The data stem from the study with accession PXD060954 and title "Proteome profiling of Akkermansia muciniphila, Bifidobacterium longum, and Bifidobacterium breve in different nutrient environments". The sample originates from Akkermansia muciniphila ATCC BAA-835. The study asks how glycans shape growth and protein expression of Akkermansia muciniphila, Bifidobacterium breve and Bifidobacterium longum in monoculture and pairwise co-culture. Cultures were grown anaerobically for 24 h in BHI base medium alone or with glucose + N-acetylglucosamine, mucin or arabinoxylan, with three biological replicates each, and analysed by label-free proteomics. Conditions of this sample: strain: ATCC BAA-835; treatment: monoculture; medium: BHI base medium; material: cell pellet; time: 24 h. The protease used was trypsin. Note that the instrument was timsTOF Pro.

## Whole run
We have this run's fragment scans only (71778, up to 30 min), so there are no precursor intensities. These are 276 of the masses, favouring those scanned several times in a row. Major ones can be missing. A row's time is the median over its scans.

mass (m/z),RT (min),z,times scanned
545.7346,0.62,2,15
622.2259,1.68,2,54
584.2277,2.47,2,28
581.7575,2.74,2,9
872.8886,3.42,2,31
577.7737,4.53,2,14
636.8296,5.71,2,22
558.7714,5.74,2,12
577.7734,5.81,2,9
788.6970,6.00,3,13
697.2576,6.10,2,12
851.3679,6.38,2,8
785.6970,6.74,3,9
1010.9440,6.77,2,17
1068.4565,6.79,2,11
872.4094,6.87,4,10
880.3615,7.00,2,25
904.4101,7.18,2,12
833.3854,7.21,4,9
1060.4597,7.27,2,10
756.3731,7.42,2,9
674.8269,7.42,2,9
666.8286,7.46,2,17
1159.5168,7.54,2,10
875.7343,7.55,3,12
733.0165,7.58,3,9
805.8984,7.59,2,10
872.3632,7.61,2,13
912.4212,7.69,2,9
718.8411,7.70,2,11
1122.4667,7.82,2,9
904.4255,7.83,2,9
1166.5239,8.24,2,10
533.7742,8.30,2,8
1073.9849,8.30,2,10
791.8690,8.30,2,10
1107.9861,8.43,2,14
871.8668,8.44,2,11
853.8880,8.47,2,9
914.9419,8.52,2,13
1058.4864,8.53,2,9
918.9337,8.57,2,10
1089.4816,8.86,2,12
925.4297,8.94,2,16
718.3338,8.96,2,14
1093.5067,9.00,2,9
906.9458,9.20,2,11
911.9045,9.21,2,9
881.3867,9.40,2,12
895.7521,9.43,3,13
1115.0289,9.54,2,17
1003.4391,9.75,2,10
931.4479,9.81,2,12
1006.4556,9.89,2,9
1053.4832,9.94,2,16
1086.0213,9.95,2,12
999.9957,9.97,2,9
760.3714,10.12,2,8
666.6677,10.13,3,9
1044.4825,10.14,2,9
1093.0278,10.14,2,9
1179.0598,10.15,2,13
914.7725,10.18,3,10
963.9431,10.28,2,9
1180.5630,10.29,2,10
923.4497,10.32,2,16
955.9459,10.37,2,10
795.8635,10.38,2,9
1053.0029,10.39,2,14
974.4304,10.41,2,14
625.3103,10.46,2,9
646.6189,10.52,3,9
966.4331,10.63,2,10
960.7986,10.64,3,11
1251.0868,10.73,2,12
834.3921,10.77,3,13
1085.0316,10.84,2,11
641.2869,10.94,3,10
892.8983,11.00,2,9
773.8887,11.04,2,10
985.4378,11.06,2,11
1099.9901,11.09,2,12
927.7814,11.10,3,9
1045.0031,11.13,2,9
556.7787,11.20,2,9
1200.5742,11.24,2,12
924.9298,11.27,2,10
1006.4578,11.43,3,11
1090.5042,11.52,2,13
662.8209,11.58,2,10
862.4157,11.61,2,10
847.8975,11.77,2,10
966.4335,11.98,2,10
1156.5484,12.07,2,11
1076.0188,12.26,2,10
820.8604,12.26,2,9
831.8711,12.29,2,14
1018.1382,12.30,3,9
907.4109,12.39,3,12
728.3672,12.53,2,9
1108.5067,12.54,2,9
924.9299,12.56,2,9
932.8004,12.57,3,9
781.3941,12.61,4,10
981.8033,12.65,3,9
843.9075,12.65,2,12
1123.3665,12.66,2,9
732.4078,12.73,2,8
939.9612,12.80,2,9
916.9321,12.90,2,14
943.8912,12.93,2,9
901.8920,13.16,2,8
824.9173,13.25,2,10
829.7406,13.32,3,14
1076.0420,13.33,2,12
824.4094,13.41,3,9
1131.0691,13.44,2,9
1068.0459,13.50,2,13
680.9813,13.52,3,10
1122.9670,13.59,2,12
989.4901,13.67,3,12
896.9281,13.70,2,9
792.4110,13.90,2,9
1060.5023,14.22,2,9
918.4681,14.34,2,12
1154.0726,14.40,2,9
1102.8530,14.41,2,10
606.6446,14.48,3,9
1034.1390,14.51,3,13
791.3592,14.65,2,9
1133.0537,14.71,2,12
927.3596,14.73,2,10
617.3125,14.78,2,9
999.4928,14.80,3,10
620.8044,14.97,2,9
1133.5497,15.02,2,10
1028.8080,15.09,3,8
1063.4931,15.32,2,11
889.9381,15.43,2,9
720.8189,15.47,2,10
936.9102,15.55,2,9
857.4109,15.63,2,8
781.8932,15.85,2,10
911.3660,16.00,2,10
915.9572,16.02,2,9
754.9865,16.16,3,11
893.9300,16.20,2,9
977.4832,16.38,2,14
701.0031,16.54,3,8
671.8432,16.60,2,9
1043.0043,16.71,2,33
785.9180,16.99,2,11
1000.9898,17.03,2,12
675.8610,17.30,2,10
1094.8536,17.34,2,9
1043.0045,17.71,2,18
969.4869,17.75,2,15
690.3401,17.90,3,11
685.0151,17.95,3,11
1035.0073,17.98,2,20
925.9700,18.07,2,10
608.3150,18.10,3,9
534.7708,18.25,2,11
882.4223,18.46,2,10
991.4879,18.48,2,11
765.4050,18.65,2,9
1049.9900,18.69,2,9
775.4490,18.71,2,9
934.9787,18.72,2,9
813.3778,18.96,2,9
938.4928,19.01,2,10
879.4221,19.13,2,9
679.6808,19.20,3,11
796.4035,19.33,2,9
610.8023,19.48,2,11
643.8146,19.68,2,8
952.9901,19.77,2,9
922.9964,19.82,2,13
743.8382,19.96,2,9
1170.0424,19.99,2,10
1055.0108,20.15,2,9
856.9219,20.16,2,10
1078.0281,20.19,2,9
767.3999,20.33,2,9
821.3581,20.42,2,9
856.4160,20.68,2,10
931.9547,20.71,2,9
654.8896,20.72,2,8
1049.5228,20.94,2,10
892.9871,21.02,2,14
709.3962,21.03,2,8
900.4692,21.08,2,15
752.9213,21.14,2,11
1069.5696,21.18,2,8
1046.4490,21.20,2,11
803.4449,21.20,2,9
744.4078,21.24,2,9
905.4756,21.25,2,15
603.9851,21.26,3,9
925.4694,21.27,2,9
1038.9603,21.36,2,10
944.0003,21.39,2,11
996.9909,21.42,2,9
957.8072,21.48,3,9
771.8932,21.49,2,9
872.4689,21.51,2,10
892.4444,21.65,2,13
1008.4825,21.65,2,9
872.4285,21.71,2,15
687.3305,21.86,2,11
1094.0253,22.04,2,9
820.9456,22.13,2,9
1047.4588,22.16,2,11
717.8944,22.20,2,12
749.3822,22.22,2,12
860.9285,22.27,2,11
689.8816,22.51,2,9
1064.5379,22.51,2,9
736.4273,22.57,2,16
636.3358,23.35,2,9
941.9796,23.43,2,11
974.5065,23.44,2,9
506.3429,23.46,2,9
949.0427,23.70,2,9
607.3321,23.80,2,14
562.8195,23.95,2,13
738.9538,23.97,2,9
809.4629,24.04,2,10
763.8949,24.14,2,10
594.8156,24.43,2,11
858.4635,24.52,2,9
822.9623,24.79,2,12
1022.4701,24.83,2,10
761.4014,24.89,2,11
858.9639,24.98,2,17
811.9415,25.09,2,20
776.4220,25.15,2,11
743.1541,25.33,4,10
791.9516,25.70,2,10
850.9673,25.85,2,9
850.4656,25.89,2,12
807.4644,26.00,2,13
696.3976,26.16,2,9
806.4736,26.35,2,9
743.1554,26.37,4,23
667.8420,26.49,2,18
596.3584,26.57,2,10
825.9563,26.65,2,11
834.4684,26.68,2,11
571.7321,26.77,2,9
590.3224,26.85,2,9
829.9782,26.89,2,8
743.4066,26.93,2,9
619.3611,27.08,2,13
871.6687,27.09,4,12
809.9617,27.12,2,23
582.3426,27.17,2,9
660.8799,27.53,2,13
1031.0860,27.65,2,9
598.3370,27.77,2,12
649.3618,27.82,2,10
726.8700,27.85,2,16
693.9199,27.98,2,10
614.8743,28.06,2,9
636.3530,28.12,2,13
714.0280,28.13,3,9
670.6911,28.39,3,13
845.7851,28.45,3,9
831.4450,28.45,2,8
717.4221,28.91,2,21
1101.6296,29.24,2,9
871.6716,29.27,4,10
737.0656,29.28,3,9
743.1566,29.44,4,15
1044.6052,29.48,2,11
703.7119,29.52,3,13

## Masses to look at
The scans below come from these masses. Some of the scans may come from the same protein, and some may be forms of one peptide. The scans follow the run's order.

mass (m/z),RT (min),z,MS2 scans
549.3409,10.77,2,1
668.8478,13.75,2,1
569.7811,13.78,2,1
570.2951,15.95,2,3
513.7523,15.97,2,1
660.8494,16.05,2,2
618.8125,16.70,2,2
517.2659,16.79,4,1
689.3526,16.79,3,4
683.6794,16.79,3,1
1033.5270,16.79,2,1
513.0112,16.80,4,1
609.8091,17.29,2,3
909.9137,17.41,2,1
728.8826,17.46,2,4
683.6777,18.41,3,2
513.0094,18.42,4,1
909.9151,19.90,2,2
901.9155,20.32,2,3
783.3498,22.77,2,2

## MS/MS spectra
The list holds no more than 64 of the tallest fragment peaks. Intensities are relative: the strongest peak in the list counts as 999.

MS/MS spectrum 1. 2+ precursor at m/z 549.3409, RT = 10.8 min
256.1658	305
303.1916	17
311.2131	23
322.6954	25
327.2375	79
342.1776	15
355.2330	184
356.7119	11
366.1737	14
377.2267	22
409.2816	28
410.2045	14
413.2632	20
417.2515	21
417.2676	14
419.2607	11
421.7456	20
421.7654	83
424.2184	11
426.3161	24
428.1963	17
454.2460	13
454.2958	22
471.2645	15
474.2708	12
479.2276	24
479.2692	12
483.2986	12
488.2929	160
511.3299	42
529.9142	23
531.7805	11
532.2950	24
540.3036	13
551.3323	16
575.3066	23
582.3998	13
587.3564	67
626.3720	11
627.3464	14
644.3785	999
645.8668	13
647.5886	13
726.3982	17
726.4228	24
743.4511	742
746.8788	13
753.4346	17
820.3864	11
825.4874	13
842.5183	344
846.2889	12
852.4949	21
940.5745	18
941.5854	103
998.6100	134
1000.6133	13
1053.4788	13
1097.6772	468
Likeliest peptide: VGVVVGVANKR
Confidence: very strong, 99%
Also possible: -
Protein: Enoyl-[acyl-carrier-protein] reductase [NADH] (Amuc_1642, B2UM18)
Fragment ions:
256.1658	305	b3
303.1916	17	?
311.2131	23	?
322.6954	25	y6++
327.2375	79	a4
342.1776	15	internal-GVAN
355.2330	184	b4
356.7119	11	?
366.1737	14	?
377.2267	22	?
409.2816	28	?
410.2045	14	?
413.2632	20	?
417.2515	21	y3
417.2676	14	?
419.2607	11	?
421.7456	20	?
421.7654	83	y8++
424.2184	11	?
426.3161	24	?
428.1963	17	?
454.2460	13	?
454.2958	22	b5
471.2645	15	y4-NH3
474.2708	12	?
479.2276	24	?
479.2692	12	?
483.2986	12	?
488.2929	160	y4
511.3299	42	b6
529.9142	23	?
531.7805	11	?
532.2950	24	?
540.3036	13	?
551.3323	16	?
575.3066	23	?
582.3998	13	?
587.3564	67	y5
626.3720	11	?
627.3464	14	y6-NH3
644.3785	999	y6
645.8668	13	?
647.5886	13	?
726.3982	17	?
726.4228	24	y7-NH3
743.4511	742	y7
746.8788	13	?
753.4346	17	?
820.3864	11	?
825.4874	13	y8-NH3
842.5183	344	y8
846.2889	12	?
852.4949	21	?
940.5745	18	?
941.5854	103	y9
998.6100	134	y10
1000.6133	13	?
1053.4788	13	?
1097.6772	468	precursor

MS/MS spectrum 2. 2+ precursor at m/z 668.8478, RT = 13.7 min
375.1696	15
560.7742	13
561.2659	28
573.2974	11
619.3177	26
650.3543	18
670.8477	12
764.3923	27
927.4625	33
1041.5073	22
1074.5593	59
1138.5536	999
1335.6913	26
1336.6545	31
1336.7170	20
Likeliest peptide: VVPNYNLM[+15.9949]GVSK
Confidence: very strong, 99%
Also possible: -
Protein: Enoyl-[acyl-carrier-protein] reductase [NADH] (Amuc_1642, B2UM18)
Fragment ions:
375.1696	15	internal-PNY
560.7742	13	y10-H2O++
561.2659	28	y10-NH3++
573.2974	11	b5
619.3177	26	y11++
650.3543	18	y6
670.8477	12	?
764.3923	27	y7
927.4625	33	y8
1041.5073	22	y9
1074.5593	59	y10-CH4SO
1138.5536	999	y10
1335.6913	26	?
1336.6545	31	?
1336.7170	20	?

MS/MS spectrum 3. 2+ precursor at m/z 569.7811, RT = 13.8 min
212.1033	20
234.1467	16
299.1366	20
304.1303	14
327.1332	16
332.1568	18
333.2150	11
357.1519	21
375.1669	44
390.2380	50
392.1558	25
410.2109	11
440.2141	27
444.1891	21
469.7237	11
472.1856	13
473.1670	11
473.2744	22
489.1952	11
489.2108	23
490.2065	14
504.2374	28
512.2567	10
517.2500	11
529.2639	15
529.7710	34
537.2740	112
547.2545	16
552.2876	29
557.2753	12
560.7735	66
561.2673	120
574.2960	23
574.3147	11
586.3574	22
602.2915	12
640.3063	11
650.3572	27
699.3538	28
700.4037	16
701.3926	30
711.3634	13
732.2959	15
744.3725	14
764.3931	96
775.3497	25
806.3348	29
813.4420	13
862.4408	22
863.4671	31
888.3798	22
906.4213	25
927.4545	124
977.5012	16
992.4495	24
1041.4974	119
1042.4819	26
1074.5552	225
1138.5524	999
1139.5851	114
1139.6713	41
Compared with scan 2, the neutral mass is about 198.13 Da lighter. Shared peaks include that scan's y6, y7, y8 and y9. Moved by the same mass: scan 2's b5 to 375.1669 (b3 here).
Likeliest peptide: PNYNLM[+15.9949]GVSK
Confidence: very strong, 99%
Also possible: -
Protein: Enoyl-[acyl-carrier-protein] reductase [NADH] (Amuc_1642, B2UM18)
Fragment ions:
212.1033	20	b2
234.1467	16	y2
299.1366	20	?
304.1303	14	internal-M[+15.9949]GV
327.1332	16	?
332.1568	18	?
333.2150	11	y3
357.1519	21	b3-H2O
375.1669	44	b3
390.2380	50	y4
392.1558	25	internal-NYN
410.2109	11	?
440.2141	27	?
444.1891	21	?
469.7237	11	?
472.1856	13	b4-NH3
473.1670	11	?
473.2744	22	y5-CH4SO
489.1952	11	?
489.2108	23	b4
490.2065	14	?
504.2374	28	?
512.2567	10	y9-H2O++
517.2500	11	?
529.2639	15	?
529.7710	34	?
537.2740	112	y5
547.2545	16	?
552.2876	29	?
557.2753	12	?
560.7735	66	precursor-H2O++
561.2673	120	precursor-NH3++
574.2960	23	a5
574.3147	11	?
586.3574	22	y6-CH4SO
602.2915	12	b5
640.3063	11	?
650.3572	27	y6
699.3538	28	?
700.4037	16	y7-CH4SO
701.3926	30	?
711.3634	13	?
732.2959	15	b6-NH3
744.3725	14	?
764.3931	96	y7
775.3497	25	?
806.3348	29	b7
813.4420	13	?
862.4408	22	?
863.4671	31	y8-CH4SO
888.3798	22	b8-NH3
906.4213	25	?
927.4545	124	y8
977.5012	16	y9-CH4SO
992.4495	24	b9
1041.4974	119	y9
1042.4819	26	?
1074.5552	225	?
1138.5524	999	precursor
1139.5851	114	?
1139.6713	41	?

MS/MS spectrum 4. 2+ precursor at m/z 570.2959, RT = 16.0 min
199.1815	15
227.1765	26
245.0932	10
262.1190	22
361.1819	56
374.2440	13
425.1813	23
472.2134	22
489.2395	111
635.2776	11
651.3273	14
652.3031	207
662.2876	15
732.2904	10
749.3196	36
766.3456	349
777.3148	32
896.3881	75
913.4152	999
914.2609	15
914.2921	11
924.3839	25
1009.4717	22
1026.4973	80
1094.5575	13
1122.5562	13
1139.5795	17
Likeliest peptide: LIFNYQGER
Confidence: very strong, 99%
Also possible: -
Protein: Enoyl-[acyl-carrier-protein] reductase [NADH] (Amuc_1642, B2UM18)
Fragment ions:
199.1815	15	a2
227.1765	26	b2
245.0932	10	?
262.1190	22	internal-FN
361.1819	56	y3
374.2440	13	b3
425.1813	23	internal-FNY
472.2134	22	y4-NH3
489.2395	111	y4
635.2776	11	y5-NH3
651.3273	14	?
652.3031	207	y5
662.2876	15	?
732.2904	10	?
749.3196	36	y6-NH3
766.3456	349	y6
777.3148	32	?
896.3881	75	y7-NH3
913.4152	999	y7
914.2609	15	?
914.2921	11	?
924.3839	25	?
1009.4717	22	y8-NH3
1026.4973	80	y8
1094.5575	13	?
1122.5562	13	?
1139.5795	17	precursor

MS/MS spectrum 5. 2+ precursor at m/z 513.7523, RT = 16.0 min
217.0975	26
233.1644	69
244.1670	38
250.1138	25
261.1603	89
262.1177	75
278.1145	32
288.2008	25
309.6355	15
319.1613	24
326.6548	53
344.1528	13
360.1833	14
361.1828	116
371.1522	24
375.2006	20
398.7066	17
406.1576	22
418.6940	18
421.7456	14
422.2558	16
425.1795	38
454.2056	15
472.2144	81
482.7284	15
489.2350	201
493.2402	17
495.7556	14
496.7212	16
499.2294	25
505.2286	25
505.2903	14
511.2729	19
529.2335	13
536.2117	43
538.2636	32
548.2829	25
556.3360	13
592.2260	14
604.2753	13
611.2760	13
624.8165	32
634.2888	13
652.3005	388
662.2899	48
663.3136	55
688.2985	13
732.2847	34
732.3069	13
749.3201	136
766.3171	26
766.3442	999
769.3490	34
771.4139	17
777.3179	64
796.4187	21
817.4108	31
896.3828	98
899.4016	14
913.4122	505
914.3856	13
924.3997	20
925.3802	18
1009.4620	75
Against scan 4, this peptide measures about 113.09 Da lighter. Shared peaks include scan 4's y3, y4, y5, y6 and y7. Moved by the same mass: scan 4's b3 to 261.1603 (b2 here).
Likeliest peptide: IFNYQGER
Confidence: very strong, 99%
Also possible: -
Protein: Enoyl-[acyl-carrier-protein] reductase [NADH] (Amuc_1642, B2UM18)
Fragment ions:
217.0975	26	?
233.1644	69	a2
244.1670	38	?
250.1138	25	?
261.1603	89	b2
262.1177	75	internal-FN
278.1145	32	internal-NY
288.2008	25	?
309.6355	15	?
319.1613	24	?
326.6548	53	y5++
344.1528	13	y3-NH3
360.1833	14	?
361.1828	116	y3
371.1522	24	?
375.2006	20	b3
398.7066	17	?
406.1576	22	?
418.6940	18	?
421.7456	14	?
422.2558	16	?
425.1795	38	internal-FNY
454.2056	15	?
472.2144	81	y4-NH3
482.7284	15	?
489.2350	201	y4
493.2402	17	?
495.7556	14	?
496.7212	16	?
499.2294	25	?
505.2286	25	?
505.2903	14	?
511.2729	19	?
529.2335	13	?
536.2117	43	?
538.2636	32	b4
548.2829	25	?
556.3360	13	?
592.2260	14	?
604.2753	13	?
611.2760	13	?
624.8165	32	?
634.2888	13	y5-H2O
652.3005	388	y5
662.2899	48	?
663.3136	55	?
688.2985	13	?
732.2847	34	?
732.3069	13	?
749.3201	136	y6-NH3
766.3171	26	?
766.3442	999	y6
769.3490	34	?
771.4139	17	?
777.3179	64	?
796.4187	21	?
817.4108	31	?
896.3828	98	y7-NH3
899.4016	14	?
913.4122	505	y7
914.3856	13	?
924.3997	20	?
925.3802	18	?
1009.4620	75	?

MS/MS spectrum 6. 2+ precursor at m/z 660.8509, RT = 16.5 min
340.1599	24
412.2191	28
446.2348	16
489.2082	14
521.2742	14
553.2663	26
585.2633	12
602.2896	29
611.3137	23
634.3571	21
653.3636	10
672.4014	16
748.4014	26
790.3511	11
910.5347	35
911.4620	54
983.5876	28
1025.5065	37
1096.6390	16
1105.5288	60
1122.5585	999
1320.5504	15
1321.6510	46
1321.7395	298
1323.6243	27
Relative to scan 2, the neutral mass is about 15.99 Da lighter. Moved by the same mass: that scan's y6 to 634.3571, y7 to 748.4014, y8 to 911.4620, y9 to 1025.5065, y10 to 1122.5585.
Likeliest peptide: VVPNYNLMGVSK
Confidence: very strong, 99%
Also possible: -
Protein: Enoyl-[acyl-carrier-protein] reductase [NADH] (Amuc_1642, B2UM18)
Fragment ions:
340.1599	24	?
412.2191	28	?
446.2348	16	?
489.2082	14	internal-PNYN
521.2742	14	y5
553.2663	26	y10-NH3++
585.2633	12	?
602.2896	29	internal-PNYNL
611.3137	23	y11++
634.3571	21	y6
653.3636	10	?
672.4014	16	?
748.4014	26	y7
790.3511	11	?
910.5347	35	?
911.4620	54	y8
983.5876	28	?
1025.5065	37	y9
1096.6390	16	?
1105.5288	60	y10-NH3
1122.5585	999	y10
1320.5504	15	?
1321.6510	46	?
1321.7395	298	?
1323.6243	27	?

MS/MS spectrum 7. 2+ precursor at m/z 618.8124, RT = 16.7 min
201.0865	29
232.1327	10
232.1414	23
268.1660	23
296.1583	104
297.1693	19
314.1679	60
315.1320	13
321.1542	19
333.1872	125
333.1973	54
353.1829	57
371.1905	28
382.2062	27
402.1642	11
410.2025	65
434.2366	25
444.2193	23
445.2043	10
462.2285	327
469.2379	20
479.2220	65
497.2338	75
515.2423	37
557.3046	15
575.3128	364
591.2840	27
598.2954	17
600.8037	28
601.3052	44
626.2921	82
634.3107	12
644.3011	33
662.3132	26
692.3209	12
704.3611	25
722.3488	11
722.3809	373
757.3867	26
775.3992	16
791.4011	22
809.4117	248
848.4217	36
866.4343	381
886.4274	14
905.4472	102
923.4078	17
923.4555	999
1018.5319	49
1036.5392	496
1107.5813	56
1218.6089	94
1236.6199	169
Likeliest peptide: EALGGSFLETGR
Confidence: very strong, 99%
Also possible: -
Protein: Enoyl-[acyl-carrier-protein] reductase [NADH] (Amuc_1642, B2UM18)
Fragment ions:
201.0865	29	b2
232.1327	10	?
232.1414	23	y2
268.1660	23	?
296.1583	104	b3-H2O
297.1693	19	?
314.1679	60	b3
315.1320	13	?
321.1542	19	?
333.1872	125	y3
333.1973	54	?
353.1829	57	b4-H2O
371.1905	28	b4
382.2062	27	?
402.1642	11	?
410.2025	65	b5-H2O
434.2366	25	?
444.2193	23	y4-H2O
445.2043	10	y4-NH3
462.2285	327	y4
469.2379	20	?
479.2220	65	?
497.2338	75	b6-H2O
515.2423	37	b6
557.3046	15	y5-H2O
575.3128	364	y5
591.2840	27	?
598.2954	17	?
600.8037	28	?
601.3052	44	?
626.2921	82	?
634.3107	12	?
644.3011	33	b7-H2O
662.3132	26	b7
692.3209	12	?
704.3611	25	?
722.3488	11	?
722.3809	373	y6
757.3867	26	b8-H2O
775.3992	16	b8
791.4011	22	y7-H2O
809.4117	248	y7
848.4217	36	y8-H2O
866.4343	381	y8
886.4274	14	b9-H2O
905.4472	102	y9-H2O
923.4078	17	?
923.4555	999	y9
1018.5319	49	y10-H2O
1036.5392	496	y10
1107.5813	56	y11
1218.6089	94	?
1236.6199	169	precursor

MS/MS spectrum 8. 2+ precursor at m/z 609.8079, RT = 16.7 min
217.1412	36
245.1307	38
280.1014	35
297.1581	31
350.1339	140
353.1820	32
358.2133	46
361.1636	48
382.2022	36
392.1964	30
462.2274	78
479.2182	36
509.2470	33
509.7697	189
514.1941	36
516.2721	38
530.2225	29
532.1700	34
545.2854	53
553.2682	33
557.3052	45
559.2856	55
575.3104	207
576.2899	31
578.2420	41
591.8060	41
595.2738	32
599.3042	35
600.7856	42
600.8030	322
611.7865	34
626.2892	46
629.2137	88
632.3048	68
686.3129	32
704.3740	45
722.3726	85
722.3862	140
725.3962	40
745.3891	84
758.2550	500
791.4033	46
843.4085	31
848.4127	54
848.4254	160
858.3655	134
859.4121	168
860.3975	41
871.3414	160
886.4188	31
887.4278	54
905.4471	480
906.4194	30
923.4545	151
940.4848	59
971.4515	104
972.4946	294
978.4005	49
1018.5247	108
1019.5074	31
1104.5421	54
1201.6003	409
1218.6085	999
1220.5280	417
Likeliest peptide: unassigned

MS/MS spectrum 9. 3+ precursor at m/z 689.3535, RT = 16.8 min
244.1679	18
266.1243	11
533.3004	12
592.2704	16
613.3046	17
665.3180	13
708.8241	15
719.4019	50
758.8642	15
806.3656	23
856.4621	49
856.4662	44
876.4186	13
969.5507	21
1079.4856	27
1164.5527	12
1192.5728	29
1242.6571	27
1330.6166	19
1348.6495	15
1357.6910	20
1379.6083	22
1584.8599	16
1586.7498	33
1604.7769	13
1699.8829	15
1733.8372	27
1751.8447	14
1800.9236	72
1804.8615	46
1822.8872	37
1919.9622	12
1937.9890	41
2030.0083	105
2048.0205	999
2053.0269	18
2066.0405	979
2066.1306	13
Likeliest peptide: QHTDKVDC[+57.0215]LLHSVAFAPK
Confidence: very strong, 99%
Also possible: -
Protein: Enoyl-[acyl-carrier-protein] reductase [NADH] (Amuc_1642, B2UM18)
Fragment ions:
244.1679	18	y2
266.1243	11	b2
533.3004	12	y5
592.2704	16	?
613.3046	17	?
665.3180	13	b11-H2O++
708.8241	15	b12-H2O++
719.4019	50	y7
758.8642	15	b13-NH3++
806.3656	23	b7-H2O
856.4621	49	?
856.4662	44	y8
876.4186	13	b15++
969.5507	21	y9
1079.4856	27	b9-H2O
1164.5527	12	?
1192.5728	29	b10-H2O
1242.6571	27	y11
1330.6166	19	b11-NH3
1348.6495	15	?
1357.6910	20	y12
1379.6083	22	?
1584.8599	16	y14
1586.7498	33	b14-H2O
1604.7769	13	b14
1699.8829	15	y15
1733.8372	27	b15-H2O
1751.8447	14	b15
1800.9236	72	y16
1804.8615	46	b16-H2O
1822.8872	37	b16
1919.9622	12	b17
1937.9890	41	y17
2030.0083	105	?
2048.0205	999	?
2053.0269	18	?
2066.0405	979	precursor
2066.1306	13	?

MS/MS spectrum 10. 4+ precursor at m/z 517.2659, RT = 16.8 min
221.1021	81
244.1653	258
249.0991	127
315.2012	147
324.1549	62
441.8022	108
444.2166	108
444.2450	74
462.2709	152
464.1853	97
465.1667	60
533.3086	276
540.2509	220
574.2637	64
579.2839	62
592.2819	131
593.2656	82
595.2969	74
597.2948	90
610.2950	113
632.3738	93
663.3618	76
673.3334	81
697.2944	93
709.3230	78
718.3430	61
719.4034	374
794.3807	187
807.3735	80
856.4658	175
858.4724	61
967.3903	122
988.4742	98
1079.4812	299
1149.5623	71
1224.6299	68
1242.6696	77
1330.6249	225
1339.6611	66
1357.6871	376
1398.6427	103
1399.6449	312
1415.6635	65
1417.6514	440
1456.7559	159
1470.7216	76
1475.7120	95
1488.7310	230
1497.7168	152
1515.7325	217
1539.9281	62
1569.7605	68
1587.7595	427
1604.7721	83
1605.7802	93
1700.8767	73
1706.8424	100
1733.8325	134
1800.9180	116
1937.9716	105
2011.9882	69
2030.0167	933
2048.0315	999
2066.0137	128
Same neutral mass as scan 9, at another charge and at about the same time. The peaks in common include that scan's y2, y5, y7, y8, y11, y12, y16 and y17.
Likeliest peptide: QHTDKVDC[+57.0215]LLHSVAFAPK
Confidence: very strong, 99%
Also possible: -
Protein: Enoyl-[acyl-carrier-protein] reductase [NADH] (Amuc_1642, B2UM18)
Fragment ions:
221.1021	81	?
244.1653	258	y2
249.0991	127	b2-NH3
315.2012	147	y3
324.1549	62	?
441.8022	108	?
444.2166	108	?
444.2450	74	internal-TDKV
462.2709	152	y4
464.1853	97	b4-H2O
465.1667	60	b4-NH3
533.3086	276	y5
540.2509	220	b9-H2O++
574.2637	64	?
579.2839	62	?
592.2819	131	b5-H2O
593.2656	82	b5-NH3
595.2969	74	?
597.2948	90	b10-NH3++
610.2950	113	b5
632.3738	93	y6
663.3618	76	?
673.3334	81	?
697.2944	93	?
709.3230	78	b12-NH3++
718.3430	61	?
719.4034	374	y7
794.3807	187	b14-NH3++
807.3735	80	b7-NH3
856.4658	175	y8
858.4724	61	?
967.3903	122	b8-NH3
988.4742	98	?
1079.4812	299	b9-H2O
1149.5623	71	?
1224.6299	68	?
1242.6696	77	y11
1330.6249	225	b11-NH3
1339.6611	66	y12-H2O
1357.6871	376	y12
1398.6427	103	?
1399.6449	312	?
1415.6635	65	?
1417.6514	440	b12-NH3
1456.7559	159	y13
1470.7216	76	?
1475.7120	95	?
1488.7310	230	?
1497.7168	152	?
1515.7325	217	b13-H2O
1539.9281	62	?
1569.7605	68	?
1587.7595	427	b14-NH3
1604.7721	83	b14
1605.7802	93	b14 iso1
1700.8767	73	?
1706.8424	100	?
1733.8325	134	b15-H2O
1800.9180	116	y16
1937.9716	105	y17
2011.9882	69	?
2030.0167	933	?
2048.0315	999	?
2066.0137	128	?

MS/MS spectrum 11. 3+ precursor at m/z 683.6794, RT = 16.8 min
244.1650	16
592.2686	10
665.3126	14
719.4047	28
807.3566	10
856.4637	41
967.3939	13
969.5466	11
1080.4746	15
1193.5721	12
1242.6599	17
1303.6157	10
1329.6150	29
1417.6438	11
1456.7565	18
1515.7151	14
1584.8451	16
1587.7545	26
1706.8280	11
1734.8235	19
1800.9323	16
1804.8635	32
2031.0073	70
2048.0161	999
Compared with scan 10, the neutral mass is about 17.02 Da lighter. Shared peaks include scan 10's y2, y7, y8, y11, y13 and y16. Shifted by that mass: that scan's b14 to 1587.7545.
Likeliest peptide: [-17.0265]-QHTDKVDC[+57.0215]LLHSVAFAPK
Confidence: very strong, 99%
Also possible: -
Protein: Enoyl-[acyl-carrier-protein] reductase [NADH] (Amuc_1642, B2UM18)
Fragment ions:
244.1650	16	y2
592.2686	10	?
665.3126	14	?
719.4047	28	y7
807.3566	10	b7
856.4637	41	y8
967.3939	13	b8
969.5466	11	y9
1080.4746	15	b9
1193.5721	12	?
1242.6599	17	y11
1303.6157	10	?
1329.6150	29	?
1417.6438	11	b12
1456.7565	18	y13
1515.7151	14	?
1584.8451	16	y14
1587.7545	26	b14
1706.8280	11	a15
1734.8235	19	b15
1800.9323	16	y16
1804.8635	32	?
2031.0073	70	?
2048.0161	999	?

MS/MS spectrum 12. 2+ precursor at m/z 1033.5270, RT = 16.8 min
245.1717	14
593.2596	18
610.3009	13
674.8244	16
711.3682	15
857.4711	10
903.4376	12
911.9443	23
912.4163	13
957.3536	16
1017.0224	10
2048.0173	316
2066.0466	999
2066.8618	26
Likeliest peptide: QHTDKVDC[+57.0215]LLHSVAFAPK
Confidence: weak, 60%
Also possible: -
Protein: Enoyl-[acyl-carrier-protein] reductase [NADH] (Amuc_1642, B2UM18), if the peptide is right
Fragment ions:
245.1717	14	?
593.2596	18	b5-NH3
610.3009	13	b5
674.8244	16	?
711.3682	15	?
857.4711	10	?
903.4376	12	b16-NH3++
911.9443	23	b16++
912.4163	13	?
957.3536	16	?
1017.0224	10	?
2048.0173	316	?
2066.0466	999	precursor
2066.8618	26	?

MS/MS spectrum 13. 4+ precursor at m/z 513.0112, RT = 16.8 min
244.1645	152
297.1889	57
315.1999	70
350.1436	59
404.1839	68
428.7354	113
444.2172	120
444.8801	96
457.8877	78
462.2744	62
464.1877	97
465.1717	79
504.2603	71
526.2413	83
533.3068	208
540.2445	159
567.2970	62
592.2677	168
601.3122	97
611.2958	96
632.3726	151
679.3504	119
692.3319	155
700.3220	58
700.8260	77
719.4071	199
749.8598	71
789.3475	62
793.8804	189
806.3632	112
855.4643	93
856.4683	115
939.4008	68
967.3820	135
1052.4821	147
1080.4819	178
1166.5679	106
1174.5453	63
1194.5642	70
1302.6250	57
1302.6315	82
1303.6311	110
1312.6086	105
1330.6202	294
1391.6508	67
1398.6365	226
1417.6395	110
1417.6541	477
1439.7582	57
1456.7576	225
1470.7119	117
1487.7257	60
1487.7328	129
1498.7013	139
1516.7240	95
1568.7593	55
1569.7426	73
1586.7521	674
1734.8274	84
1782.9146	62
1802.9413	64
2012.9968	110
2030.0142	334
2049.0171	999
Same neutral mass as scan 11, in a different charge state and at about the same time. Shared peaks include scan 11's b8, b9, b12, b15, y2, y7, y8 and y13.
Likeliest peptide: [-17.0265]-QHTDKVDC[+57.0215]LLHSVAFAPK
Confidence: very strong, 99%
Also possible: -
Protein: Enoyl-[acyl-carrier-protein] reductase [NADH] (Amuc_1642, B2UM18)
Fragment ions:
244.1645	152	y2
297.1889	57	y3-H2O
315.1999	70	y3
350.1436	59	b3
404.1839	68	b7++
428.7354	113	y8++
444.2172	120	b11+++
444.8801	96	?
457.8877	78	?
462.2744	62	y4
464.1877	97	?
465.1717	79	b4
504.2603	71	?
526.2413	83	?
533.3068	208	y5
540.2445	159	?
567.2970	62	y15+++
592.2677	168	?
601.3122	97	?
611.2958	96	?
632.3726	151	y6
679.3504	119	y12++
692.3319	155	b6
700.3220	58	b12-H2O++
700.8260	77	b12-NH3++
719.4071	199	y7
749.8598	71	b13-H2O++
789.3475	62	b7-H2O
793.8804	189	?
806.3632	112	?
855.4643	93	?
856.4683	115	y8
939.4008	68	a8
967.3820	135	b8
1052.4821	147	a9
1080.4819	178	b9
1166.5679	106	?
1174.5453	63	?
1194.5642	70	?
1302.6250	57	a11
1302.6315	82	?
1303.6311	110	?
1312.6086	105	b11-H2O
1330.6202	294	b11
1391.6508	67	?
1398.6365	226	?
1417.6395	110	?
1417.6541	477	b12
1439.7582	57	y13-NH3
1456.7576	225	y13
1470.7119	117	?
1487.7257	60	?
1487.7328	129	?
1498.7013	139	b13-H2O
1516.7240	95	b13
1568.7593	55	?
1569.7426	73	b14-H2O
1586.7521	674	?
1734.8274	84	b15
1782.9146	62	y16-H2O
1802.9413	64	?
2012.9968	110	?
2030.0142	334	?
2049.0171	999	precursor

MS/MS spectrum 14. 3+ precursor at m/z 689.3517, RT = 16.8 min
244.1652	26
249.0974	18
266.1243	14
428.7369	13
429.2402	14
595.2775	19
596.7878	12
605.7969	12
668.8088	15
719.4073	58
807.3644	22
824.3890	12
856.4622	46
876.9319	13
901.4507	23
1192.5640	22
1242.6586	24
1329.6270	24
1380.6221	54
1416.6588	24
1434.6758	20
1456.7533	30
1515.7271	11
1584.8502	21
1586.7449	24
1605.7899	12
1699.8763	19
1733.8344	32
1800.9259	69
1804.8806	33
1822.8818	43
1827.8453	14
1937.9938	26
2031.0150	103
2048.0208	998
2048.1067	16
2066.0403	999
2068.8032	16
Same neutral mass as scan 10, at another charge and at about the same time. Shared peaks include scan 10's y2, y7, y8, y11, y13, y16 and y17.
Likeliest peptide: QHTDKVDC[+57.0215]LLHSVAFAPK
Confidence: very strong, 99%
Also possible: -
Protein: Enoyl-[acyl-carrier-protein] reductase [NADH] (Amuc_1642, B2UM18)
Fragment ions:
244.1652	26	y2
249.0974	18	b2-NH3
266.1243	14	b2
428.7369	13	y8++
429.2402	14	y8++ iso1
595.2775	19	?
596.7878	12	b10-H2O++
605.7969	12	b10++
668.8088	15	?
719.4073	58	y7
807.3644	22	b7-NH3
824.3890	12	b7
856.4622	46	y8
876.9319	13	?
901.4507	23	?
1192.5640	22	b10-H2O
1242.6586	24	y11
1329.6270	24	b11-H2O
1380.6221	54	?
1416.6588	24	b12-H2O
1434.6758	20	b12
1456.7533	30	y13
1515.7271	11	b13-H2O
1584.8502	21	y14
1586.7449	24	?
1605.7899	12	?
1699.8763	19	y15
1733.8344	32	b15-H2O
1800.9259	69	y16
1804.8806	33	b16-H2O
1822.8818	43	b16
1827.8453	14	?
1937.9938	26	y17
2031.0150	103	?
2048.0208	998	?
2048.1067	16	?
2066.0403	999	precursor
2068.8032	16	?

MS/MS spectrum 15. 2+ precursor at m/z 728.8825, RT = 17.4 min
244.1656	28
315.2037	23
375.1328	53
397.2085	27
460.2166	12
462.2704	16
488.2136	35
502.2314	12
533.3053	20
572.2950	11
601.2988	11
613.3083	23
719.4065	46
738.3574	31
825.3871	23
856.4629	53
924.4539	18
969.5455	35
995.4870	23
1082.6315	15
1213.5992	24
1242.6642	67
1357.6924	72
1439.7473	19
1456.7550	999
Compared with scan 14, the neutral mass is about 609.28 Da lighter. Recurring here: scan 14's y2, y7, y8 and y11. Moved by the same mass: scan 14's b12 to 825.3871 (b7 here), b16 to 1213.5992 (b11 here).
Likeliest peptide: VDC[+57.0215]LLHSVAFAPK
Confidence: very strong, 99%
Also possible: -
Protein: Enoyl-[acyl-carrier-protein] reductase [NADH] (Amuc_1642, B2UM18)
Fragment ions:
244.1656	28	y2
315.2037	23	y3
375.1328	53	b3
397.2085	27	?
460.2166	12	?
462.2704	16	y4
488.2136	35	b4
502.2314	12	internal-DC[+57.0215]LL
533.3053	20	y5
572.2950	11	?
601.2988	11	b5
613.3083	23	?
719.4065	46	y7
738.3574	31	b6
825.3871	23	b7
856.4629	53	y8
924.4539	18	b8
969.5455	35	y9
995.4870	23	b9
1082.6315	15	y10
1213.5992	24	b11
1242.6642	67	y11
1357.6924	72	y12
1439.7473	19	?
1456.7550	999	precursor

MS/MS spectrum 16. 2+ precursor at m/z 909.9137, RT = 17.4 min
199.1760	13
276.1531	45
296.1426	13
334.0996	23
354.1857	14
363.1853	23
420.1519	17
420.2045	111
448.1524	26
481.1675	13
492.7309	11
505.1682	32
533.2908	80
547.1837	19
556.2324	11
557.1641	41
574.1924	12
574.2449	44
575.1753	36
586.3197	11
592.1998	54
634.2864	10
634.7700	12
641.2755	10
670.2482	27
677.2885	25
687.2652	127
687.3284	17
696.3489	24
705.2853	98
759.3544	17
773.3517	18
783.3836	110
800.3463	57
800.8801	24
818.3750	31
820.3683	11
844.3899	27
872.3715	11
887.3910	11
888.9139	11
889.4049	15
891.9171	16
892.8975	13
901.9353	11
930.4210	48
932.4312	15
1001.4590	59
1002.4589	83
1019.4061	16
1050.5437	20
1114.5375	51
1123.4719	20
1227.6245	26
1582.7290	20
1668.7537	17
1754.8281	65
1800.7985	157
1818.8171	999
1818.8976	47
Likeliest peptide: MSDNGSILAM[+15.9949]SYLGSEK
Confidence: very strong, 99%
Also possible: -
Protein: Enoyl-[acyl-carrier-protein] reductase [NADH] (Amuc_1642, B2UM18)
Fragment ions:
199.1760	13	?
276.1531	45	y2
296.1426	13	?
334.0996	23	?
354.1857	14	?
363.1853	23	y3
420.1519	17	a4
420.2045	111	y4
448.1524	26	b4
481.1675	13	?
492.7309	11	?
505.1682	32	b5
533.2908	80	y5
547.1837	19	?
556.2324	11	?
557.1641	41	?
574.1924	12	b6-H2O
574.2449	44	?
575.1753	36	b6-NH3
586.3197	11	?
592.1998	54	b6
634.2864	10	?
634.7700	12	?
641.2755	10	?
670.2482	27	?
677.2885	25	a7
687.2652	127	b7-H2O
687.3284	17	?
696.3489	24	y6
705.2853	98	b7
759.3544	17	?
773.3517	18	?
783.3836	110	y7
800.3463	57	?
800.8801	24	y15++
818.3750	31	b8
820.3683	11	?
844.3899	27	y16++
872.3715	11	b9-NH3
887.3910	11	?
888.9139	11	?
889.4049	15	b9
891.9171	16	?
892.8975	13	?
901.9353	11	?
930.4210	48	y8
932.4312	15	?
1001.4590	59	y9
1002.4589	83	?
1019.4061	16	b10-NH3
1050.5437	20	y10-CH4SO
1114.5375	51	y10
1123.4719	20	b11
1227.6245	26	y11
1582.7290	20	y15-H2O
1668.7537	17	?
1754.8281	65	?
1800.7985	157	?
1818.8171	999	precursor
1818.8976	47	?

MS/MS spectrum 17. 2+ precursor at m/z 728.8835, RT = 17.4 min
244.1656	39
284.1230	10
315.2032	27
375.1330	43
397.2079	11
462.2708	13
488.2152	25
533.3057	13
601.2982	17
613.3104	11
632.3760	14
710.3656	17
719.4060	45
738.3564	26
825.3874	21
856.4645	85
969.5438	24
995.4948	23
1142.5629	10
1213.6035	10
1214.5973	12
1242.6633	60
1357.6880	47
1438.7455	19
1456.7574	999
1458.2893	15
The same precursor as scan 15 and at about the same time. The peaks in common include scan 15's y3, y4, y5, y7, y8, y9, y11 and y12.
Likeliest peptide: VDC[+57.0215]LLHSVAFAPK
Confidence: very strong, 99%
Also possible: -
Protein: Enoyl-[acyl-carrier-protein] reductase [NADH] (Amuc_1642, B2UM18)
Fragment ions:
244.1656	39	y2
284.1230	10	?
315.2032	27	y3
375.1330	43	b3
397.2079	11	?
462.2708	13	y4
488.2152	25	b4
533.3057	13	y5
601.2982	17	b5
613.3104	11	?
632.3760	14	y6
710.3656	17	a6
719.4060	45	y7
738.3564	26	b6
825.3874	21	b7
856.4645	85	y8
969.5438	24	y9
995.4948	23	b9
1142.5629	10	b10
1213.6035	10	b11
1214.5973	12	b11 iso1
1242.6633	60	y11
1357.6880	47	y12
1438.7455	19	?
1456.7574	999	precursor
1458.2893	15	?

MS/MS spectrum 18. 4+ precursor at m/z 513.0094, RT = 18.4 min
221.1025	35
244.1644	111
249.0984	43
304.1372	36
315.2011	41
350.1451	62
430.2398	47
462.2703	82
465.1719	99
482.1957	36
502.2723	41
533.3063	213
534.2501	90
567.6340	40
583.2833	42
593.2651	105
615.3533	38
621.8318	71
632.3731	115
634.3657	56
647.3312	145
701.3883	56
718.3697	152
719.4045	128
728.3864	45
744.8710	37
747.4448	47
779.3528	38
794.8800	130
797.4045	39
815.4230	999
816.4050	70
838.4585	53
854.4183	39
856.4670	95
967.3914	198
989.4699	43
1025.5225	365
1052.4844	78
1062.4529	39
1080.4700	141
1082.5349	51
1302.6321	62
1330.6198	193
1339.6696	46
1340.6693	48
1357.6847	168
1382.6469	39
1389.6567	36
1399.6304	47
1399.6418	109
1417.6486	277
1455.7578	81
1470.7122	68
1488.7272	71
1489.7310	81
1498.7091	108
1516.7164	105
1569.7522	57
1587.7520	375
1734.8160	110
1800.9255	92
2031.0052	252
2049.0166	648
Same precursor as scan 13, but 2 min later. Recurring here: scan 13's b15, y2, y3, y4, y5, y6, y7 and y8.
Likeliest peptide: [-17.0265]-QHTDKVDC[+57.0215]LLHSVAFAPK
Confidence: very strong, 99%
Also possible: -
Protein: Enoyl-[acyl-carrier-protein] reductase [NADH] (Amuc_1642, B2UM18)
Fragment ions:
221.1025	35	a2
244.1644	111	y2
249.0984	43	b2
304.1372	36	?
315.2011	41	y3
350.1451	62	b3
430.2398	47	?
462.2703	82	y4
465.1719	99	b4
482.1957	36	?
502.2723	41	?
533.3063	213	y5
534.2501	90	?
567.6340	40	?
583.2833	42	?
593.2651	105	b5
615.3533	38	y6-NH3
621.8318	71	y11++
632.3731	115	y6
634.3657	56	?
647.3312	145	?
701.3883	56	y7-H2O
718.3697	152	?
719.4045	128	y7
728.3864	45	?
744.8710	37	?
747.4448	47	?
779.3528	38	?
794.8800	130	?
797.4045	39	?
815.4230	999	?
816.4050	70	?
838.4585	53	y8-H2O
854.4183	39	?
856.4670	95	y8
967.3914	198	b8
989.4699	43	?
1025.5225	365	?
1052.4844	78	a9
1062.4529	39	b9-H2O
1080.4700	141	b9
1082.5349	51	?
1302.6321	62	?
1330.6198	193	b11
1339.6696	46	y12-H2O
1340.6693	48	y12-NH3
1357.6847	168	y12
1382.6469	39	?
1389.6567	36	a12
1399.6304	47	?
1399.6418	109	b12-H2O
1417.6486	277	b12
1455.7578	81	?
1470.7122	68	?
1488.7272	71	a13
1489.7310	81	a13 iso1
1498.7091	108	b13-H2O
1516.7164	105	b13
1569.7522	57	b14-H2O
1587.7520	375	b14
1734.8160	110	b15
1800.9255	92	y16
2031.0052	252	?
2049.0166	648	precursor

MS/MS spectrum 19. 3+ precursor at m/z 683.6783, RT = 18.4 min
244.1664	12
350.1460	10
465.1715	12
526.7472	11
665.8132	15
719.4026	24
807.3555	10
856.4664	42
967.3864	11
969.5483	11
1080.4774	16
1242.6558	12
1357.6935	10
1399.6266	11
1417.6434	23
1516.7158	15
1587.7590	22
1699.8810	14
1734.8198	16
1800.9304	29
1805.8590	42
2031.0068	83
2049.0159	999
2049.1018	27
Same neutral mass as scan 13, at another charge, but 2 min later. Shared peaks include that scan's b8, b9, b12, b13, b15, y2, y7 and y8.
Likeliest peptide: [-17.0265]-QHTDKVDC[+57.0215]LLHSVAFAPK
Confidence: very strong, 99%
Also possible: -
Protein: Enoyl-[acyl-carrier-protein] reductase [NADH] (Amuc_1642, B2UM18)
Fragment ions:
244.1664	12	y2
350.1460	10	b3
465.1715	12	b4
526.7472	11	?
665.8132	15	b11++
719.4026	24	y7
807.3555	10	b7
856.4664	42	y8
967.3864	11	b8
969.5483	11	y9
1080.4774	16	b9
1242.6558	12	y11
1357.6935	10	y12
1399.6266	11	b12-H2O
1417.6434	23	b12
1516.7158	15	b13
1587.7590	22	b14
1699.8810	14	y15
1734.8198	16	b15
1800.9304	29	y16
1805.8590	42	b16
2031.0068	83	?
2049.0159	999	precursor
2049.1018	27	?

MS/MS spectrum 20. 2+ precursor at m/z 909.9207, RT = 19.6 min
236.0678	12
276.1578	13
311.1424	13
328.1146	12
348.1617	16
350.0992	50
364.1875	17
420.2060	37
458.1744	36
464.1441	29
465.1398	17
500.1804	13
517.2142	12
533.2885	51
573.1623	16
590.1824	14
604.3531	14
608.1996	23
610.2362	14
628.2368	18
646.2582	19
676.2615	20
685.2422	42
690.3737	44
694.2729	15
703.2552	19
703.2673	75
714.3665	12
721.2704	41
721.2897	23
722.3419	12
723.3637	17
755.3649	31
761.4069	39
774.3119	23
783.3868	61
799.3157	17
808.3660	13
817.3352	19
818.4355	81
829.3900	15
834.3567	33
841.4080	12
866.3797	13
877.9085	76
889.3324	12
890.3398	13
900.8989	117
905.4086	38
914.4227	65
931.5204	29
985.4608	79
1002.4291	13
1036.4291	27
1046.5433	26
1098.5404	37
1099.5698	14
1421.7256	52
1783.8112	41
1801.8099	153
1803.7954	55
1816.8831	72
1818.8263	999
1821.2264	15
Same precursor as scan 16, but 2 min later. A modification may sit on another residue here, which would move the fragments between the two sites. Shared peaks include scan 16's y2, y4, y5 and y7.
Likeliest peptide: M[+15.9949]SDNGSILAMSYLGSEK
Confidence: strong, 90%
Also possible: -
Protein: Enoyl-[acyl-carrier-protein] reductase [NADH] (Amuc_1642, B2UM18)
Fragment ions:
236.0678	12	?
276.1578	13	y2
311.1424	13	?
328.1146	12	?
348.1617	16	?
350.0992	50	b3
364.1875	17	internal-SYL
420.2060	37	y4
458.1744	36	?
464.1441	29	b4
465.1398	17	?
500.1804	13	?
517.2142	12	?
533.2885	51	y5
573.1623	16	?
590.1824	14	b6-H2O
604.3531	14	?
608.1996	23	b6
610.2362	14	?
628.2368	18	?
646.2582	19	?
676.2615	20	?
685.2422	42	?
690.3737	44	?
694.2729	15	?
703.2552	19	?
703.2673	75	b7-H2O
714.3665	12	?
721.2704	41	?
721.2897	23	b7
722.3419	12	?
723.3637	17	?
755.3649	31	?
761.4069	39	?
774.3119	23	?
783.3868	61	y7
799.3157	17	?
808.3660	13	?
817.3352	19	b8-NH3
818.4355	81	?
829.3900	15	?
834.3567	33	b8
841.4080	12	?
866.3797	13	?
877.9085	76	precursor-CH4SO++
889.3324	12	?
890.3398	13	?
900.8989	117	precursor-H2O++
905.4086	38	b9
914.4227	65	y8
931.5204	29	?
985.4608	79	y9
1002.4291	13	?
1036.4291	27	b10
1046.5433	26	?
1098.5404	37	y10
1099.5698	14	?
1421.7256	52	?
1783.8112	41	?
1801.8099	153	?
1803.7954	55	?
1816.8831	72	?
1818.8263	999	?
1821.2264	15	?

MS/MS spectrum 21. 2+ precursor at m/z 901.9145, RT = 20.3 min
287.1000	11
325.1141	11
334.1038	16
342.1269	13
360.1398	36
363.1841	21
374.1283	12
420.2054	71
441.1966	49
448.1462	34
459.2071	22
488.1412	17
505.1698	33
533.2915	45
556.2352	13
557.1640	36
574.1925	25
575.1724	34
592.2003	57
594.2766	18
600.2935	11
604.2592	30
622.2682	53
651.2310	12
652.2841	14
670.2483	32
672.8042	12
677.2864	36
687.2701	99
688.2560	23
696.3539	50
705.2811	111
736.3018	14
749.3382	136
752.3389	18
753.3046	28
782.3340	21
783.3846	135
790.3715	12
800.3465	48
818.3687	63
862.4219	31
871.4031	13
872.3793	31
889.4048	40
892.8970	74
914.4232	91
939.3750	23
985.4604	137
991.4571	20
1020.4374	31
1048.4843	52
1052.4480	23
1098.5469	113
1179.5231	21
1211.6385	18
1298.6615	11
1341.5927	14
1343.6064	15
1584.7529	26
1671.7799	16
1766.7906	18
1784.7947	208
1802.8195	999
Relative to scan 16, the neutral mass is about 16.00 Da lighter. Shared peaks include scan 16's b7, b8, b9, y3, y4, y5, y6 and y7. Moved by the same mass: scan 16's y8 to 914.4232, y9 to 985.4604, y10 to 1098.5469, y11 to 1211.6385.
Likeliest peptide: MSDNGSILAMSYLGSEK
Confidence: very strong, 99%
Also possible: -
Protein: Enoyl-[acyl-carrier-protein] reductase [NADH] (Amuc_1642, B2UM18)
Fragment ions:
287.1000	11	?
325.1141	11	?
334.1038	16	b3
342.1269	13	?
360.1398	36	?
363.1841	21	y3
374.1283	12	internal-SDNG
420.2054	71	y4
441.1966	49	?
448.1462	34	b4
459.2071	22	?
488.1412	17	b5-NH3
505.1698	33	b5
533.2915	45	y5
556.2352	13	?
557.1640	36	?
574.1925	25	b6-H2O
575.1724	34	b6-NH3
592.2003	57	b6
594.2766	18	?
600.2935	11	?
604.2592	30	?
622.2682	53	?
651.2310	12	?
652.2841	14	?
670.2483	32	?
672.8042	12	?
677.2864	36	a7
687.2701	99	b7-H2O
688.2560	23	b7-NH3
696.3539	50	y6
705.2811	111	b7
736.3018	14	?
749.3382	136	?
752.3389	18	?
753.3046	28	?
782.3340	21	?
783.3846	135	y7
790.3715	12	a8
800.3465	48	b8-H2O
818.3687	63	b8
862.4219	31	?
871.4031	13	b9-H2O
872.3793	31	b9-NH3
889.4048	40	b9
892.8970	74	?
914.4232	91	y8
939.3750	23	?
985.4604	137	y9
991.4571	20	?
1020.4374	31	b10
1048.4843	52	?
1052.4480	23	?
1098.5469	113	y10
1179.5231	21	?
1211.6385	18	y11
1298.6615	11	y12
1341.5927	14	?
1343.6064	15	?
1584.7529	26	y15
1671.7799	16	y16
1766.7906	18	?
1784.7947	208	?
1802.8195	999	precursor

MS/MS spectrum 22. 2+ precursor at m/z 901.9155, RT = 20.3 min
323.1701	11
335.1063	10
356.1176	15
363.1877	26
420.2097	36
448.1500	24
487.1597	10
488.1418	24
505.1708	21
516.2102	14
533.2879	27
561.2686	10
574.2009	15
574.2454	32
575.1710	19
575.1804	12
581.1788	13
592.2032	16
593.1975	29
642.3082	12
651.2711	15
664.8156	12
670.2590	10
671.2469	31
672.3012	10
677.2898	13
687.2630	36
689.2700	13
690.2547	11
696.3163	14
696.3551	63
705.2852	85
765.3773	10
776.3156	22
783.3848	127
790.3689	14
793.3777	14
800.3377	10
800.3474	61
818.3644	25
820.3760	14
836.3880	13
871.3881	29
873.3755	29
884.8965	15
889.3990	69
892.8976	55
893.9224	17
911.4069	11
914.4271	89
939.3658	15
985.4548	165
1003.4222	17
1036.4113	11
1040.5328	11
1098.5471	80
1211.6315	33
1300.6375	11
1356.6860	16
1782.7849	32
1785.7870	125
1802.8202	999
The same precursor as scan 21 and at about the same time. The peaks in common include that scan's y4, y5, y6, y7, y8, y9, y10 and y11.
Likeliest peptide: MSDNGSILAMSYLGSEK
Confidence: very strong, 99%
Also possible: -
Protein: Enoyl-[acyl-carrier-protein] reductase [NADH] (Amuc_1642, B2UM18)
Fragment ions:
323.1701	11	?
335.1063	10	?
356.1176	15	?
363.1877	26	y3
420.2097	36	y4
448.1500	24	b4
487.1597	10	b5-H2O
488.1418	24	b5-NH3
505.1708	21	b5
516.2102	14	?
533.2879	27	y5
561.2686	10	?
574.2009	15	b6-H2O
574.2454	32	?
575.1710	19	?
575.1804	12	b6-NH3
581.1788	13	?
592.2032	16	b6
593.1975	29	?
642.3082	12	?
651.2711	15	?
664.8156	12	?
670.2590	10	?
671.2469	31	?
672.3012	10	?
677.2898	13	a7
687.2630	36	b7-H2O
689.2700	13	?
690.2547	11	?
696.3163	14	?
696.3551	63	y6
705.2852	85	b7
765.3773	10	y7-H2O
776.3156	22	?
783.3848	127	y7
790.3689	14	a8
793.3777	14	?
800.3377	10	?
800.3474	61	b8-H2O
818.3644	25	b8
820.3760	14	?
836.3880	13	y16++
871.3881	29	b9-H2O
873.3755	29	?
884.8965	15	?
889.3990	69	b9
892.8976	55	precursor-H2O++
893.9224	17	?
911.4069	11	?
914.4271	89	y8
939.3658	15	?
985.4548	165	y9
1003.4222	17	b10-NH3
1036.4113	11	?
1040.5328	11	?
1098.5471	80	y10
1211.6315	33	y11
1300.6375	11	?
1356.6860	16	?
1782.7849	32	?
1785.7870	125	?
1802.8202	999	precursor

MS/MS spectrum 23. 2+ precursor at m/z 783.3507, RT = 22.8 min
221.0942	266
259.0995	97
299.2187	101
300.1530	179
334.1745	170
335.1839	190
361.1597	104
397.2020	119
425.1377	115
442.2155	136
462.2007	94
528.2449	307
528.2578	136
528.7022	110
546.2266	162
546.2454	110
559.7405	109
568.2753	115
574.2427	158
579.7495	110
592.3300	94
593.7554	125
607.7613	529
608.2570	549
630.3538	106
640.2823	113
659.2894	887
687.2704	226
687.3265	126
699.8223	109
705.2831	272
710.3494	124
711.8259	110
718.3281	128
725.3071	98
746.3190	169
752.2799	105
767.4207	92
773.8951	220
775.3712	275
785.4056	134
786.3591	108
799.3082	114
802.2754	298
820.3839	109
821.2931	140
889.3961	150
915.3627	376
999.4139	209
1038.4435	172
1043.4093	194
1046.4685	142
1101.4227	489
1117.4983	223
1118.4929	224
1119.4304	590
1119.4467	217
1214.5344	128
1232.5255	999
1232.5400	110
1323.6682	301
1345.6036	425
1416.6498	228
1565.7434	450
Likeliest peptide: AVEPMMSDNGSILAM
Confidence: very strong, 99%
Also possible: -
Protein: Enoyl-[acyl-carrier-protein] reductase [NADH] (Amuc_1642, B2UM18)
Fragment ions:
221.0942	266	y2
259.0995	97	?
299.2187	101	?
300.1530	179	b3
334.1745	170	y3
335.1839	190	?
361.1597	104	?
397.2020	119	b4
425.1377	115	?
442.2155	136	?
462.2007	94	?
528.2449	307	b5
528.2578	136	?
528.7022	110	?
546.2266	162	?
546.2454	110	?
559.7405	109	?
568.2753	115	?
574.2427	158	?
579.7495	110	?
592.3300	94	?
593.7554	125	?
607.7613	529	?
608.2570	549	?
630.3538	106	?
640.2823	113	?
659.2894	887	b6
687.2704	226	?
687.3265	126	?
699.8223	109	?
705.2831	272	?
710.3494	124	?
711.8259	110	?
718.3281	128	?
725.3071	98	?
746.3190	169	b7
752.2799	105	?
767.4207	92	?
773.8951	220	?
775.3712	275	?
785.4056	134	?
786.3591	108	?
799.3082	114	?
802.2754	298	?
820.3839	109	y8
821.2931	140	?
889.3961	150	y9-H2O
915.3627	376	?
999.4139	209	?
1038.4435	172	y10
1043.4093	194	?
1046.4685	142	?
1101.4227	489	b11-H2O
1117.4983	223	?
1118.4929	224	?
1119.4304	590	?
1119.4467	217	b11
1214.5344	128	b12-H2O
1232.5255	999	b12
1232.5400	110	?
1323.6682	301	?
1345.6036	425	b13
1416.6498	228	b14
1565.7434	450	?

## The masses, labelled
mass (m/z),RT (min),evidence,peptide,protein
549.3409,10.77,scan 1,VGVVVGVANKR,Enoyl-[acyl-carrier-protein] reductase [NADH] (B2UM18)
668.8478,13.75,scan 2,VVPNYNLM[+15.9949]GVSK,Enoyl-[acyl-carrier-protein] reductase [NADH] (B2UM18)
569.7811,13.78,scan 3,PNYNLM[+15.9949]GVSK,Enoyl-[acyl-carrier-protein] reductase [NADH] (B2UM18)
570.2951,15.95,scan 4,LIFNYQGER,Enoyl-[acyl-carrier-protein] reductase [NADH] (B2UM18)
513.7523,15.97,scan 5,IFNYQGER,Enoyl-[acyl-carrier-protein] reductase [NADH] (B2UM18)
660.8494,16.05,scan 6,VVPNYNLMGVSK,Enoyl-[acyl-carrier-protein] reductase [NADH] (B2UM18)
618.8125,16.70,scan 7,EALGGSFLETGR,Enoyl-[acyl-carrier-protein] reductase [NADH] (B2UM18)
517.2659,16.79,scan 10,QHTDKVDC[+57.0215]LLHSVAFAPK,Enoyl-[acyl-carrier-protein] reductase [NADH] (B2UM18)
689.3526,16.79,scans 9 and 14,QHTDKVDC[+57.0215]LLHSVAFAPK,Enoyl-[acyl-carrier-protein] reductase [NADH] (B2UM18)
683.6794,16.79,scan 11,[-17.0265]-QHTDKVDC[+57.0215]LLHSVAFAPK,Enoyl-[acyl-carrier-protein] reductase [NADH] (B2UM18)
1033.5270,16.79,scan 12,QHTDKVDC[+57.0215]LLHSVAFAPK (uncertain),"Enoyl-[acyl-carrier-protein] reductase [NADH] (B2UM18), if the peptide is right"
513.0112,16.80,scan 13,[-17.0265]-QHTDKVDC[+57.0215]LLHSVAFAPK,Enoyl-[acyl-carrier-protein] reductase [NADH] (B2UM18)
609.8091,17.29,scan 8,unlabelled,-
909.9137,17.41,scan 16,MSDNGSILAM[+15.9949]SYLGSEK,Enoyl-[acyl-carrier-protein] reductase [NADH] (B2UM18)
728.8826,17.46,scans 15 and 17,VDC[+57.0215]LLHSVAFAPK,Enoyl-[acyl-carrier-protein] reductase [NADH] (B2UM18)
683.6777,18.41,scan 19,[-17.0265]-QHTDKVDC[+57.0215]LLHSVAFAPK,Enoyl-[acyl-carrier-protein] reductase [NADH] (B2UM18)
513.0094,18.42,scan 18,[-17.0265]-QHTDKVDC[+57.0215]LLHSVAFAPK,Enoyl-[acyl-carrier-protein] reductase [NADH] (B2UM18)
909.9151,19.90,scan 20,M[+15.9949]SDNGSILAMSYLGSEK,Enoyl-[acyl-carrier-protein] reductase [NADH] (B2UM18)
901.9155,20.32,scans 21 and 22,MSDNGSILAMSYLGSEK,Enoyl-[acyl-carrier-protein] reductase [NADH] (B2UM18)
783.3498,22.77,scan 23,AVEPMMSDNGSILAM,Enoyl-[acyl-carrier-protein] reductase [NADH] (B2UM18)

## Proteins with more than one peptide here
- Scans 1, 2, 3, 4, 5, 6, 7, 9, 10, 11, 13, 14, 15, 16, 17, 18, 19, 20, 21, 22 and 23: 10 peptides of Enoyl-[acyl-carrier-protein] reductase [NADH] (Amuc_1642, B2UM18). These scans cover residues 10-20, 37-45, 84-113 and 133-166 of its 260 residues. Scan 12 may belong here too.